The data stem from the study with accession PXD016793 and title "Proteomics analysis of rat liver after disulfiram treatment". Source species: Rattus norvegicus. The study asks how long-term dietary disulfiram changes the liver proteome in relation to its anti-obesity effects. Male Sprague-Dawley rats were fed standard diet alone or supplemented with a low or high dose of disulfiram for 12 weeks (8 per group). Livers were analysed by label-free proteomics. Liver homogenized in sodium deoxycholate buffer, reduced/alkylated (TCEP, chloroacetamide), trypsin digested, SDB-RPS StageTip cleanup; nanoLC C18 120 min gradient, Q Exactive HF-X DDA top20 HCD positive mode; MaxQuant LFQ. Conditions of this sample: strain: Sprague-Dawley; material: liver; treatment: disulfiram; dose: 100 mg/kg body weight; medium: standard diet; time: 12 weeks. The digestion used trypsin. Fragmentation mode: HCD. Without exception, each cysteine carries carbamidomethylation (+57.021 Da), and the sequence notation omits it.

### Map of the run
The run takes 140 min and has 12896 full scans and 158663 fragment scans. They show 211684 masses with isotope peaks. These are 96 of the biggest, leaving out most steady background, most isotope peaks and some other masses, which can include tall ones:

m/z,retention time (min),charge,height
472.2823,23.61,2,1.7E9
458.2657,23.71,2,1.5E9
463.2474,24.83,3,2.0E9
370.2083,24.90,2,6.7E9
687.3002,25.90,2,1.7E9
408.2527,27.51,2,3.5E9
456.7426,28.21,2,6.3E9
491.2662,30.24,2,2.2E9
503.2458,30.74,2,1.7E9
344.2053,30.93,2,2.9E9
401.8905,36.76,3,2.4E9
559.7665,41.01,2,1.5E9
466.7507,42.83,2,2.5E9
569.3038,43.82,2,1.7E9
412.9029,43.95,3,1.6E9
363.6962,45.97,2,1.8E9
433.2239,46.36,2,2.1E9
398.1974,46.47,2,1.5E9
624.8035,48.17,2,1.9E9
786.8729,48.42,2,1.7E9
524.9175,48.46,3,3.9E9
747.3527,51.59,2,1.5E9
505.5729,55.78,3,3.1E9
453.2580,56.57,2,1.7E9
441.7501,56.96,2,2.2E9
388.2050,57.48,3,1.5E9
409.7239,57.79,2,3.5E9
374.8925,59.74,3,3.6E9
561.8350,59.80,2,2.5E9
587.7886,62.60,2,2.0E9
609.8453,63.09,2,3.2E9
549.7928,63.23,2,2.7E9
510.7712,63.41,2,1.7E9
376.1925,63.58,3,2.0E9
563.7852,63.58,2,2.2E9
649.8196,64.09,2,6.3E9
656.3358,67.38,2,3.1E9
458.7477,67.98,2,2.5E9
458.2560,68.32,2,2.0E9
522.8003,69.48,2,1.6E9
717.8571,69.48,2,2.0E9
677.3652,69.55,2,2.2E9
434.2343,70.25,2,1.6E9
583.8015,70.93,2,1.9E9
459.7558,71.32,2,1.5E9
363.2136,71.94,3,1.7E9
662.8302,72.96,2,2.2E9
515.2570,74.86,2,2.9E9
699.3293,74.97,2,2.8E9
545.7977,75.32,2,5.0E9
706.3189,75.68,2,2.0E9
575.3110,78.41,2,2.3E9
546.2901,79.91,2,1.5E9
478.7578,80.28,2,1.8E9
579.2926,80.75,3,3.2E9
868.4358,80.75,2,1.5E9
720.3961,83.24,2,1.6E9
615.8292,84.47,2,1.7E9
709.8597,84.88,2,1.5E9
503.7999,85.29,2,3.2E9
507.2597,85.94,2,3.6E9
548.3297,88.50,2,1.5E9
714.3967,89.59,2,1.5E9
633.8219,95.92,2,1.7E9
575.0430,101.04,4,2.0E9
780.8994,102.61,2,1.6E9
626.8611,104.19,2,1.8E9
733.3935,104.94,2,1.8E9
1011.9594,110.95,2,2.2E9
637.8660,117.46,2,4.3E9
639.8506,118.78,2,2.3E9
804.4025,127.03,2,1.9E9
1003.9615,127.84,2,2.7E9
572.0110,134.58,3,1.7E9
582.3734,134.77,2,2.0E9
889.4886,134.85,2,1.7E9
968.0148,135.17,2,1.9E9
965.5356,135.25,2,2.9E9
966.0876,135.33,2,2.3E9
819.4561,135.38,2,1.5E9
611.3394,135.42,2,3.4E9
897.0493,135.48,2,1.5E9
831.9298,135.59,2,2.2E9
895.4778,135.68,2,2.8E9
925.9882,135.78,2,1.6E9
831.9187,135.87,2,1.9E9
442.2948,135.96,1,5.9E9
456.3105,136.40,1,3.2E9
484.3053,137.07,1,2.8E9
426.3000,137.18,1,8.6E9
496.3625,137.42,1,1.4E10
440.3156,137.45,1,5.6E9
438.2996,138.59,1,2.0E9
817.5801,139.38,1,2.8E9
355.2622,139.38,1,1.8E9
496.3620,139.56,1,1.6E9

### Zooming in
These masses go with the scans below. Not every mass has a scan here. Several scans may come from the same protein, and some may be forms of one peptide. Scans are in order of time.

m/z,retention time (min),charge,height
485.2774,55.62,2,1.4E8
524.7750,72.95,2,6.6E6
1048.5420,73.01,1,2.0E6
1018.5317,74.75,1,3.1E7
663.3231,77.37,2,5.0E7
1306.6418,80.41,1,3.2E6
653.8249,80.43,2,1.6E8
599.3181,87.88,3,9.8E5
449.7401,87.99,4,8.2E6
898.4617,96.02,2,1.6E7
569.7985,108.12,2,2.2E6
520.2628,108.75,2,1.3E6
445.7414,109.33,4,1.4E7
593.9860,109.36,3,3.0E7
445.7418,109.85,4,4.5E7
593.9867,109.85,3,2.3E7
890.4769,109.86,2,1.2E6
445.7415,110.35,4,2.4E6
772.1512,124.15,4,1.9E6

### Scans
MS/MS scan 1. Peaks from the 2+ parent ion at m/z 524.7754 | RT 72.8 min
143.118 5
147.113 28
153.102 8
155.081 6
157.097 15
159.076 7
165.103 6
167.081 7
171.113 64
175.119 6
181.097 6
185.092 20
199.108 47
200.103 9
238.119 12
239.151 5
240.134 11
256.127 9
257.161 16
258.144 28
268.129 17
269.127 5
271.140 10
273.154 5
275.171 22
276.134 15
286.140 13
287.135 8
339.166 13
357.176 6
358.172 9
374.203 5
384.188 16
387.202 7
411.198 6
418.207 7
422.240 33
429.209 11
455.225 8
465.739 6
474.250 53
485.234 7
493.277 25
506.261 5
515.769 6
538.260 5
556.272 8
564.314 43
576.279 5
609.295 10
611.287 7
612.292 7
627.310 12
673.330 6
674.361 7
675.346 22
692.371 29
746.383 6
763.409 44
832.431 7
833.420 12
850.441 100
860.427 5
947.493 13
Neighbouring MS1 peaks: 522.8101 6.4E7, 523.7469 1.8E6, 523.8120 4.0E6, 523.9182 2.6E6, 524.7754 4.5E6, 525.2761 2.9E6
Fragment assignments: 850.44 -> y8, 171.11 -> a2, 474.25 -> y9²⁺, 199.11 -> b2, 763.41 -> y7, 564.31 -> y5, 422.24 -> y3, 692.37 -> y6, 258.14 -> a3, 147.11 -> y1, 493.28 -> y4, 275.17 -> y2, 675.35 -> y6-NH3, 185.09 -> int(PS), 268.13 -> b3-H2O, 384.19 -> int(PSAQ), 257.16 -> y2-H2O, 276.13 -> int(FQ), 157.10 -> int(PS-CO), 947.49 -> y9, 286.14 -> b3, 339.17 -> b4-H2O, 238.12 -> int(PSA-H2O), 833.42 -> y8-NH3, 627.31 -> b7, 609.30 -> b7-H2O, 271.14 -> int(AQA), 200.10 -> int(AQ), 256.13 -> int(PSA), 358.17 -> int(SAQA), 287.14 -> int(SAQ), 455.23 -> int(PSAQA), 556.27 -> b6, 167.08 -> int(PS-H2O), 159.08 -> int(SA), 832.43 -> y8-H2O, 485.23 -> b5, 418.21 -> int(QAAF), 746.38 -> y7-NH3, 515.77 -> parent-H2O²⁺, 465.74 -> y9-NH3²⁺, 181.10 -> b2-H2O, 357.18 -> b4, 538.26 -> b6-H2O
Best candidate: TPSAQAAFQK (99%)
From: a variant or close relative of Hemoglobin subunit beta-1 (Hbb, P02091)

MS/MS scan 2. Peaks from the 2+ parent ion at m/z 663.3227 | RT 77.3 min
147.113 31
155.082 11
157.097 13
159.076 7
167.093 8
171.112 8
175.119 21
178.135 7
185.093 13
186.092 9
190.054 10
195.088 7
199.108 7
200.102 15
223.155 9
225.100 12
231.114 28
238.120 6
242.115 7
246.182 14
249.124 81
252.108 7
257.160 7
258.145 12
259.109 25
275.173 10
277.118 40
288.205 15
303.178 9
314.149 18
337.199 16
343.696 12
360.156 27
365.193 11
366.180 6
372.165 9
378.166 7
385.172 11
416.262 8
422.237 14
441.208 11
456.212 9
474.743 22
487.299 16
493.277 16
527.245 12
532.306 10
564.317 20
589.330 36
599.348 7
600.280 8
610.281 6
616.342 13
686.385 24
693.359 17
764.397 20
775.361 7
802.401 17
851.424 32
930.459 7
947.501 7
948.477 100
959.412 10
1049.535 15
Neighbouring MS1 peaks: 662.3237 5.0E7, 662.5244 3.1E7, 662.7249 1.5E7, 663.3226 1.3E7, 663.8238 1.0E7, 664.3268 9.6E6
Compared with scan 1, the neutral mass is about 277.09 Da heavier. The peaks in common include scan 1's y1, y2, y3, y4 and y5.
Fragment assignments: 948.48 -> y9, 249.12 -> a2, 277.12 -> b2, 851.42 -> y8, 147.11 -> y1, 360.16 -> b3-H2O, 259.11 -> b2-H2O, 474.74 -> y9²⁺, 764.40 -> y7, 564.32 -> y5, 693.36 -> y6, 493.28 -> y4, 1049.54 -> y10, 422.24 -> y3, 185.09 -> int(PS), 157.10 -> int(PS-CO), 258.15 -> y2-NH3, 527.25 -> int(PSAQ[Deamidated]AA), 385.17 -> int(PSAQ[Deamidated]), 275.17 -> y2, 456.21 -> int(PSAQ[Deamidated]A), 171.11 -> int(TP-CO), 159.08 -> int(SA), 257.16 -> y2-H2O, 930.46 -> y9-H2O, 199.11 -> int(TP), 378.17 -> b3
Best candidate: EFTPSAQ[Deamidated]AAFQK (99%)
From: a variant or close relative of Hemoglobin subunit beta-1 (Hbb, P02091)

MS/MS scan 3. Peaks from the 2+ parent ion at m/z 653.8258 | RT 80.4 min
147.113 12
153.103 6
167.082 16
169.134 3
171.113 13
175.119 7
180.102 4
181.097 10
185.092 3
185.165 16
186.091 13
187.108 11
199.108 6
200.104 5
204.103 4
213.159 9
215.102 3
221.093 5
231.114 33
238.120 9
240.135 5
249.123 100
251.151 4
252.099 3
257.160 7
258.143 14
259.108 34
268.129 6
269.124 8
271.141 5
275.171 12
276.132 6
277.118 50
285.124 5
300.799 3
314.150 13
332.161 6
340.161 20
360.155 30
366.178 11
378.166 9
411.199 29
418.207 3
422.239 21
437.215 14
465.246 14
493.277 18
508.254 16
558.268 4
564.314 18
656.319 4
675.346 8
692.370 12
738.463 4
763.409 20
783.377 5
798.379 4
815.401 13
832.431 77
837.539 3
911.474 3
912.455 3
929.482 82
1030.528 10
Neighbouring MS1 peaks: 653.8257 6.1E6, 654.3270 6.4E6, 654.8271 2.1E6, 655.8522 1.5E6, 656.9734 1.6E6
Compared with scan 2, the neutral mass is about 18.99 Da lighter. Shared peaks include scan 2's b2, b3, y1, y2, y3, y4 and y5. Shifted by that mass, divided by the ion's charge: scan 2's y8 to 832.43, y9 to 929.48, y9²⁺ to 465.25, y10 to 1030.53.
Fragment assignments: 249.12 -> a2, 929.48 -> y9, 832.43 -> y8, 277.12 -> b2, 259.11 -> b2-H2O, 360.16 -> b3-H2O, 422.24 -> y3, 763.41 -> y7, 340.16 -> int(S[Dehydrated]AQA), 493.28 -> y4, 564.31 -> y5, 167.08 -> int(PS[Dehydrated]), 508.25 -> int(PS[Dehydrated]AQAA), 437.22 -> int(PS[Dehydrated]AQA), 465.25 -> y9²⁺, 258.14 -> y2-NH3, 171.11 -> int(TP-CO), 815.40 -> y8-NH3, 692.37 -> y6, 147.11 -> y1, 275.17 -> y2, 366.18 -> int(PS[Dehydrated]AQ), 1030.53 -> y10, 181.10 -> int(TP-H2O), 238.12 -> int(PS[Dehydrated]A), 378.17 -> b3, 269.12 -> int(S[Dehydrated]AQ), 675.35 -> y6-NH3, 257.16 -> y2-H2O, 276.13 -> int(FQ), 199.11 -> int(TP), 268.13 -> int(TPS[Dehydrated]), 200.10 -> int(AQ), 271.14 -> int(AQA), 418.21 -> int(QAAF), 911.47 -> y9-H2O, 912.46 -> y9-NH3
Best candidate: EFTPS[Dehydrated]AQAAFQK (90%)
From: a variant or close relative of Hemoglobin subunit beta-1 (Hbb, P02091)

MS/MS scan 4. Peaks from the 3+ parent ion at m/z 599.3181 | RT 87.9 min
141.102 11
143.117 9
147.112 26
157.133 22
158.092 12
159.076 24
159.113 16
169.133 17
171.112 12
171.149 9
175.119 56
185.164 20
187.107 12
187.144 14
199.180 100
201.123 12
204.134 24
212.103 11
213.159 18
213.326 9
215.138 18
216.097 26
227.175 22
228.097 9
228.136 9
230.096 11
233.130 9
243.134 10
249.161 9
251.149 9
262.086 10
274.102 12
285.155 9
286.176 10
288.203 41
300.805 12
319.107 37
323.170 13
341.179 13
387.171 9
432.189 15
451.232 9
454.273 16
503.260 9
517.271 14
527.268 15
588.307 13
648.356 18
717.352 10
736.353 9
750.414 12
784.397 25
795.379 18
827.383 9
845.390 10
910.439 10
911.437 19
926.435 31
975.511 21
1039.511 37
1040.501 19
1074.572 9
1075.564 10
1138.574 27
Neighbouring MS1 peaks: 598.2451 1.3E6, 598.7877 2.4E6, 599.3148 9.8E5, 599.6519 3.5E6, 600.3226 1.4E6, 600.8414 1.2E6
Fragment assignments: 199.18 -> a2, 1039.51 -> y9, 319.11 -> int(GNM[Oxidation]), 926.44 -> y8, 1138.57 -> y10, 147.11 -> y1, 204.13 -> y2, 227.18 -> b2, 975.51 -> y9-CH4SO, 795.38 -> y7, 648.36 -> y6, 454.27 -> y4, 159.11 -> y3²⁺, 432.19 -> int(LGNM[Oxidation]), 527.27 -> b5-H2O, 187.11 -> y2-NH3, 285.16 -> int(LGN)
Best candidate: LLGNM[Oxidation]IVIMM[Oxidation]GHHLGK (95%)
From: a variant or close relative of Hemoglobin subunit beta-1 (Hbb, P02091)

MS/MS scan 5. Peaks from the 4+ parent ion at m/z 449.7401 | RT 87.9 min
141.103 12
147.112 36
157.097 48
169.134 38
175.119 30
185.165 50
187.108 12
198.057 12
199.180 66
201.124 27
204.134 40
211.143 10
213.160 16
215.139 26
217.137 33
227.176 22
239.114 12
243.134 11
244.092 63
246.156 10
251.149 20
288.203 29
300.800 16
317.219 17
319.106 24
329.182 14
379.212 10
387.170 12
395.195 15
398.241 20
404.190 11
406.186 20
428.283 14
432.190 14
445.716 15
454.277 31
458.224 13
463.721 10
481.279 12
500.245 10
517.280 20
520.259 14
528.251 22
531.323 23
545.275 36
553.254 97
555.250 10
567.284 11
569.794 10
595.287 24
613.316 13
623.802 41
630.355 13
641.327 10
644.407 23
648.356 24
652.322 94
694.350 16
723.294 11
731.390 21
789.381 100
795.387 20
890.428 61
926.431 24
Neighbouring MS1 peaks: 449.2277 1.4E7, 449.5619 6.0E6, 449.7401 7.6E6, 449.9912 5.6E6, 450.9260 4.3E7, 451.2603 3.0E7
Same neutral mass as scan 4, in a different charge state and at about the same time. Shared peaks include that scan's b2, y1, y2, y4, y6, y7 and y8.
Fragment assignments: 199.18 -> a2, 204.13 -> y2, 545.28 -> b5, 147.11 -> y1, 454.28 -> y4, 926.43 -> y8, 648.36 -> y6, 319.11 -> int(GNM[Oxidation]), 227.18 -> b2, 528.25 -> b5-NH3, 731.39 -> y7-CH4SO, 517.28 -> a5, 795.39 -> y7, 398.24 -> b4, 317.22 -> y3, 520.26 -> y9²⁺, 432.19 -> int(LGNM[Oxidation]), 481.28 -> b5-CH4SO, 187.11 -> y2-NH3, 463.72 -> y8²⁺, 641.33 -> b6-NH3, 569.79 -> y10²⁺
Best candidate: LLGNM[Oxidation]IVIMM[Oxidation]GHHLGK (90%); LLGNM[Oxidation]IVIM[Oxidation]MGHHLGK (10%)
From: a variant or close relative of Hemoglobin subunit beta-1 (Hbb, P02091)
Probably co-isolated: VGADLTHVFCAR (3+), giving 157.10 -> b2, 175.12 -> y1, 246.16 -> y2, 406.19 -> y3, 553.25 -> y4, 652.32 -> y5, 694.35 -> b7, 789.38 -> y6, 890.43 -> y7

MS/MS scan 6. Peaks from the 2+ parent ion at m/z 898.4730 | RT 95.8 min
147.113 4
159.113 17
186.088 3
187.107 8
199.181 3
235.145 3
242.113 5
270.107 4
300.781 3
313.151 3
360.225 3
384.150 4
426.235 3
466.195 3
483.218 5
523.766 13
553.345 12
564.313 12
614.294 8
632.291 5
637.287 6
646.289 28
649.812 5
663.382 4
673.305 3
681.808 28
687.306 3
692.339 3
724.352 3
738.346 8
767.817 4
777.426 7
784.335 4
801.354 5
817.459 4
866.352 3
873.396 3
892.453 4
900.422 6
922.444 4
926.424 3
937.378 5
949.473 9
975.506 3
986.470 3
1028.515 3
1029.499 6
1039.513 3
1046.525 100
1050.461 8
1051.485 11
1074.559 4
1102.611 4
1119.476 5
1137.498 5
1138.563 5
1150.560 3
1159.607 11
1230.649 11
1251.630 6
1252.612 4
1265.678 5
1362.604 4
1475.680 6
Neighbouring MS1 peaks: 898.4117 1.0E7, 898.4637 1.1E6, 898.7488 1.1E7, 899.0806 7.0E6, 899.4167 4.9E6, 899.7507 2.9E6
Same neutral mass as scan 4, in a different charge state, but 8 min later. A modification may sit on another residue here, which would move the fragments between the two sites. Shared peaks include scan 4's y1, y8, y9 and y10.
Fragment assignments: 187.11 -> y2-NH3, 1138.56 -> y10, 147.11 -> y1, 199.18 -> a2, 926.42 -> y8, 1039.51 -> y9
Best candidate: LLGNM[Oxidation]IVIM[Oxidation]MGHHLGK (50%); LLGNM[Oxidation]IVIMM[Oxidation]GHHLGK (40%)
From: a variant or close relative of Hemoglobin subunit beta-1 (Hbb, P02091)

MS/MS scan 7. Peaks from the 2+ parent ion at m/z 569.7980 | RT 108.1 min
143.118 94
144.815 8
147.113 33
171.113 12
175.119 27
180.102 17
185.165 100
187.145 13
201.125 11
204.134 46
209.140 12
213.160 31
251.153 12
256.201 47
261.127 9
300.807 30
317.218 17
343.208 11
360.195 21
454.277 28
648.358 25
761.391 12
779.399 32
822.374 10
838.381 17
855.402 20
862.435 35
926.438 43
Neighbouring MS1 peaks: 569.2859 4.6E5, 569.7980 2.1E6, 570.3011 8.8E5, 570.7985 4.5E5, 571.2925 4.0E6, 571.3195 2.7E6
Against scan 5, this peptide measures about 657.35 Da lighter. Recurring here: scan 5's y1, y2, y3, y4, y6 and y8.
Fragment assignments: 185.17 -> a2, 143.12 -> int(LG-CO), 204.13 -> y2, 926.44 -> y8, 862.44 -> y8-CH4SO, 147.11 -> y1, 779.40 -> y7, 213.16 -> b2, 454.28 -> y4, 648.36 -> y6, 360.20 -> b3, 317.22 -> y3, 171.11 -> int(LG), 822.37 -> b7, 261.13 -> int(IM[Oxidation])
Best candidate: VIM[Oxidation]MGHHLGK (99%)
From: a variant or close relative of Hemoglobin subunit beta-1 (Hbb, P02091)

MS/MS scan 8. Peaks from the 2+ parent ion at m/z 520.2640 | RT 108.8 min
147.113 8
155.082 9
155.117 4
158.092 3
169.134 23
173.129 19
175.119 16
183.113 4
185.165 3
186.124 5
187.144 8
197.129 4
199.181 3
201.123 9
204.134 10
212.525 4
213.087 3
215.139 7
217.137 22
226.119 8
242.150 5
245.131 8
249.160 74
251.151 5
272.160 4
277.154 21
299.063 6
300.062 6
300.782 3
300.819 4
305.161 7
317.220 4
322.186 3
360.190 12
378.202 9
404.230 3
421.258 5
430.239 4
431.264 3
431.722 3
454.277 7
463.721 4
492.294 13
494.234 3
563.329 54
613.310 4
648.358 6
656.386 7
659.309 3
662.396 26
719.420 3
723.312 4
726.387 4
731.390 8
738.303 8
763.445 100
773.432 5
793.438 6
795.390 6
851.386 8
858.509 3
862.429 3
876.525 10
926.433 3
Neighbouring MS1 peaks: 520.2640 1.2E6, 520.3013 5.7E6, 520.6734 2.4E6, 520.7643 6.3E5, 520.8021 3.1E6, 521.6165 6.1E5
Relative to scan 7, the neutral mass is about 99.07 Da lighter. The peaks in common include scan 7's y1, y2, y3, y4, y6 and y8. Shifted by that mass: that scan's b7 to 723.31 (b6 here).
Fragment assignments: 217.14 -> a2, 204.13 -> y2, 731.39 -> y7-CH4SO, 147.11 -> y1, 245.13 -> b2, 454.28 -> y4, 795.39 -> y7, 648.36 -> y6, 186.12 -> y2-H2O, 463.72 -> y8²⁺, 317.22 -> y3, 723.31 -> b6, 431.72 -> y8-CH4SO²⁺, 926.43 -> y8, 659.31 -> b6-CH4SO
Best candidate: IMM[Oxidation]GHHLGK (90%)
From: a variant or close relative of Hemoglobin subunit beta-1 (Hbb, P02091)

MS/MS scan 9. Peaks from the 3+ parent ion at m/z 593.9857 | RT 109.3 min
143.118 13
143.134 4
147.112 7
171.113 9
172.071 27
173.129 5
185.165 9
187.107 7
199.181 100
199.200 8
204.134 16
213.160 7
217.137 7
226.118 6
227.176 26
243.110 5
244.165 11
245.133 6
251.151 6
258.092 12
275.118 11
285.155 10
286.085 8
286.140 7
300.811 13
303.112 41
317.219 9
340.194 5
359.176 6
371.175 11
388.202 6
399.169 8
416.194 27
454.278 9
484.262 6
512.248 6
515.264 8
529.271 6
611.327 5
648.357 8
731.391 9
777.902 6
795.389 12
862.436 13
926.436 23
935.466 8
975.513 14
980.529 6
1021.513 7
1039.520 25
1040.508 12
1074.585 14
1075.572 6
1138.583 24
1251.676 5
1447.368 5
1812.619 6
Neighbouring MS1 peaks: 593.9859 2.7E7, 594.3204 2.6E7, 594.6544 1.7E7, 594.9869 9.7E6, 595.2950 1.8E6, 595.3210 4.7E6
Against scan 5, the neutral mass is about 16.00 Da lighter. The peaks in common include that scan's b2, y1, y2, y3, y4, y6, y7 and y8.
Fragment assignments: 199.18 -> a2, 303.11 -> int(GNM), 172.07 -> int(GN), 416.19 -> int(LGNM), 227.18 -> b2, 1039.52 -> y9, 1138.58 -> y10, 926.44 -> y8, 204.13 -> y2, 1074.59 -> y10-CH4SO, 862.44 -> y8-CH4SO, 143.12 -> int(LG-CO), 795.39 -> y7, 285.16 -> int(LGN), 185.17 -> int(IV-CO), 317.22 -> y3, 171.11 -> int(LG), 731.39 -> y7-CH4SO, 454.28 -> y4, 648.36 -> y6, 213.16 -> int(IV), 217.14 -> int(MI-CO), 187.11 -> y2-NH3, 147.11 -> y1, 245.13 -> int(MI), 251.15 -> int(HL), 359.18 -> int(NMI), 512.25 -> b5-NH3, 1251.68 -> y11
Best candidate: LLGNMIVIMM[Oxidation]GHHLGK (98%)
From: a variant or close relative of Hemoglobin subunit beta-1 (Hbb, P02091)

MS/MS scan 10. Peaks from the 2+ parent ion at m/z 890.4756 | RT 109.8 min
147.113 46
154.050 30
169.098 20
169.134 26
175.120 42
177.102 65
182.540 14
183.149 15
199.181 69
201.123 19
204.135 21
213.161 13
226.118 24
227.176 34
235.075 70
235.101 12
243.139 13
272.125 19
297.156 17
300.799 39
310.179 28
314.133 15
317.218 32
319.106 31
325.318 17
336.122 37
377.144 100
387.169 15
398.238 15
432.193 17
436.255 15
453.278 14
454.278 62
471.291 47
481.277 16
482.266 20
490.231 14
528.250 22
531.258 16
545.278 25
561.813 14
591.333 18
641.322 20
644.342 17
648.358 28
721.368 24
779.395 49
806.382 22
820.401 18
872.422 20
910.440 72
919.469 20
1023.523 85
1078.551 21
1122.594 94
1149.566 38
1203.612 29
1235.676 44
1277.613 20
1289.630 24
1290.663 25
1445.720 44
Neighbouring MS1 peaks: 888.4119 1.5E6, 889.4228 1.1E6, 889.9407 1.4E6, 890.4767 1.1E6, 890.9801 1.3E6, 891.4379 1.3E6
The same neutral mass as scan 9, in a different charge state and at about the same time. A modification may sit on another residue here, which would move the fragments between the two sites. Recurring here: scan 9's b2, y1, y2, y3, y4 and y6.
Fragment assignments: 1122.59 -> y10, 1023.52 -> y9, 910.44 -> y8, 199.18 -> a2, 454.28 -> y4, 779.40 -> y7, 147.11 -> y1, 1445.72 -> b13-H2O, 1235.68 -> y11, 227.18 -> b2, 317.22 -> y3, 319.11 -> int(GNM[Oxidation]), 648.36 -> y6, 545.28 -> b5, 528.25 -> b5-NH3, 204.14 -> y2, 591.33 -> y5, 432.19 -> int(LGNM[Oxidation]), 481.28 -> b5-CH4SO, 398.24 -> b4, 213.16 -> int(IV)
Best candidate: LLGNM[Oxidation]IVIMMGHHLGK (99%)
From: a variant or close relative of Hemoglobin subunit beta-1 (Hbb, P02091)

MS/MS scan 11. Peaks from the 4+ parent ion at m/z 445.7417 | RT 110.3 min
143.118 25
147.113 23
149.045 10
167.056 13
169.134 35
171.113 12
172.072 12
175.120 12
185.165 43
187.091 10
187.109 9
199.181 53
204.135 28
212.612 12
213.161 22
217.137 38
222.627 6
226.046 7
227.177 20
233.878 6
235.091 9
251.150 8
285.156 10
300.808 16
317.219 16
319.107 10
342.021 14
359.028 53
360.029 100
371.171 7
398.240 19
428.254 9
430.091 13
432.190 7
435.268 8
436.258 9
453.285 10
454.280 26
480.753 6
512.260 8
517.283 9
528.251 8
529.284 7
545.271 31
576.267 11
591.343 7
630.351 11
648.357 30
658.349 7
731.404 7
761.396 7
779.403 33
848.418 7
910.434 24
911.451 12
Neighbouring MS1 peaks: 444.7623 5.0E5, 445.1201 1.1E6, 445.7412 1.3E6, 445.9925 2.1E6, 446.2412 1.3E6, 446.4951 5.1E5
Same neutral mass as scan 10, at another charge and at about the same time. The peaks in common include that scan's y1, y2, y3, y4, y5, y6, y7 and y8.
Fragment assignments: 199.18 -> a2, 779.40 -> y7, 545.27 -> b5, 648.36 -> y6, 204.14 -> y2, 454.28 -> y4, 910.43 -> y8, 147.11 -> y1, 227.18 -> b2, 398.24 -> b4, 317.22 -> y3, 319.11 -> int(GNM[Oxidation]), 285.16 -> int(LGN), 517.28 -> a5, 187.11 -> y2-NH3, 512.26 -> y9²⁺, 528.25 -> b5-NH3, 658.35 -> b6, 591.34 -> y5, 432.19 -> int(LGNM[Oxidation])
Best candidate: LLGNM[Oxidation]IVIMMGHHLGK (98%)
From: a variant or close relative of Hemoglobin subunit beta-1 (Hbb, P02091)

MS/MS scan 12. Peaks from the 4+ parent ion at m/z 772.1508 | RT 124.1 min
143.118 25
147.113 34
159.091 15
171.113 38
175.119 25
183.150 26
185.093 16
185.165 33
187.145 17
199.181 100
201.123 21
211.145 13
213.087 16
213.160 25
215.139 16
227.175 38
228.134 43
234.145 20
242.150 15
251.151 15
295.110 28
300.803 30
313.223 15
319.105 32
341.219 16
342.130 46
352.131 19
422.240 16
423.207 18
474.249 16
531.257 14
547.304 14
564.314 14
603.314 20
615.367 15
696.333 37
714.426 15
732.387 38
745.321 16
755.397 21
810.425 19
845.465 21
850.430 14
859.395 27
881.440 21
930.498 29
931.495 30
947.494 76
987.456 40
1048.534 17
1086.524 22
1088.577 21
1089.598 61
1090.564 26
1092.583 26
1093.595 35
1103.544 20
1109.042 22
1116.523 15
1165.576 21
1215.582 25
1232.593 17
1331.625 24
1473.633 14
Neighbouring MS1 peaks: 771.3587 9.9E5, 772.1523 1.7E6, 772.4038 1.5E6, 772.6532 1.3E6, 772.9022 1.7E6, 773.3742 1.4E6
Fragment assignments: 199.18 -> a2, 947.49 -> y9, 227.18 -> b2, 147.11 -> y1, 755.40 -> y14²⁺, 1048.53 -> y10, 422.24 -> y3, 474.25 -> y9²⁺, 1116.52 -> y20²⁺, 850.43 -> y8, 564.31 -> y5
Best candidate: LLGNMIVIM[Oxidation]MGHHLGKEFTPSAQAAFQK (40%); LLGNMIVIMM[Oxidation]GHHLGKEFTPSAQAAFQK (35%); LLGNM[Oxidation]IVIMMGHHLGKEFTPSAQAAFQK (15%)
From: a variant or close relative of Hemoglobin subunit beta-1 (Hbb, P02091)

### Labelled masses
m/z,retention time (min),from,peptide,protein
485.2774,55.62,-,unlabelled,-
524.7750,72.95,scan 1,TPSAQAAFQK,a variant or close relative of Hbb
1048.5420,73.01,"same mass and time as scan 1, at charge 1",TPSAQAAFQK,a variant or close relative of Hbb
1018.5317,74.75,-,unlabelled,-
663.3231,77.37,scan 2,EFTPSAQ[Deamidated]AAFQK,a variant or close relative of Hbb
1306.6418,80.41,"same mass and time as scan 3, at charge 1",EFTPS[Dehydrated]AQAAFQK,a variant or close relative of Hbb
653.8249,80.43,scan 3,EFTPS[Dehydrated]AQAAFQK,a variant or close relative of Hbb
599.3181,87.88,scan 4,LLGNM[Oxidation]IVIMM[Oxidation]GHHLGK,a variant or close relative of Hbb
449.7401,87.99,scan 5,LLGNM[Oxidation]IVIMM[Oxidation]GHHLGK (site uncertain),a variant or close relative of Hbb
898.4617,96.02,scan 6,LLGNM[Oxidation]IVIM[Oxidation]MGHHLGK (site uncertain),a variant or close relative of Hbb
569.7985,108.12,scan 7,VIM[Oxidation]MGHHLGK,a variant or close relative of Hbb
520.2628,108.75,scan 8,IMM[Oxidation]GHHLGK,a variant or close relative of Hbb
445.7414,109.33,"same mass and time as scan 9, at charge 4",LLGNMIVIMM[Oxidation]GHHLGK,a variant or close relative of Hbb
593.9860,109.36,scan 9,LLGNMIVIMM[Oxidation]GHHLGK,a variant or close relative of Hbb
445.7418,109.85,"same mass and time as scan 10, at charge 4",LLGNM[Oxidation]IVIMMGHHLGK,a variant or close relative of Hbb
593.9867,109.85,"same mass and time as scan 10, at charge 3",LLGNM[Oxidation]IVIMMGHHLGK,a variant or close relative of Hbb
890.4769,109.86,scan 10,LLGNM[Oxidation]IVIMMGHHLGK,a variant or close relative of Hbb
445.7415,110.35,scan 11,LLGNM[Oxidation]IVIMMGHHLGK,a variant or close relative of Hbb
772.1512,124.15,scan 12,LLGNMIVIM[Oxidation]MGHHLGKEFTPSAQAAFQK (site uncertain),a variant or close relative of Hbb

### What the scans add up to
- Scans 1, 2, 3, 4, 5, 6, 7, 8, 9, 10, 11 and 12: 6 peptides of Hemoglobin subunit beta-1 (Hbb, P02091) or of its close relatives.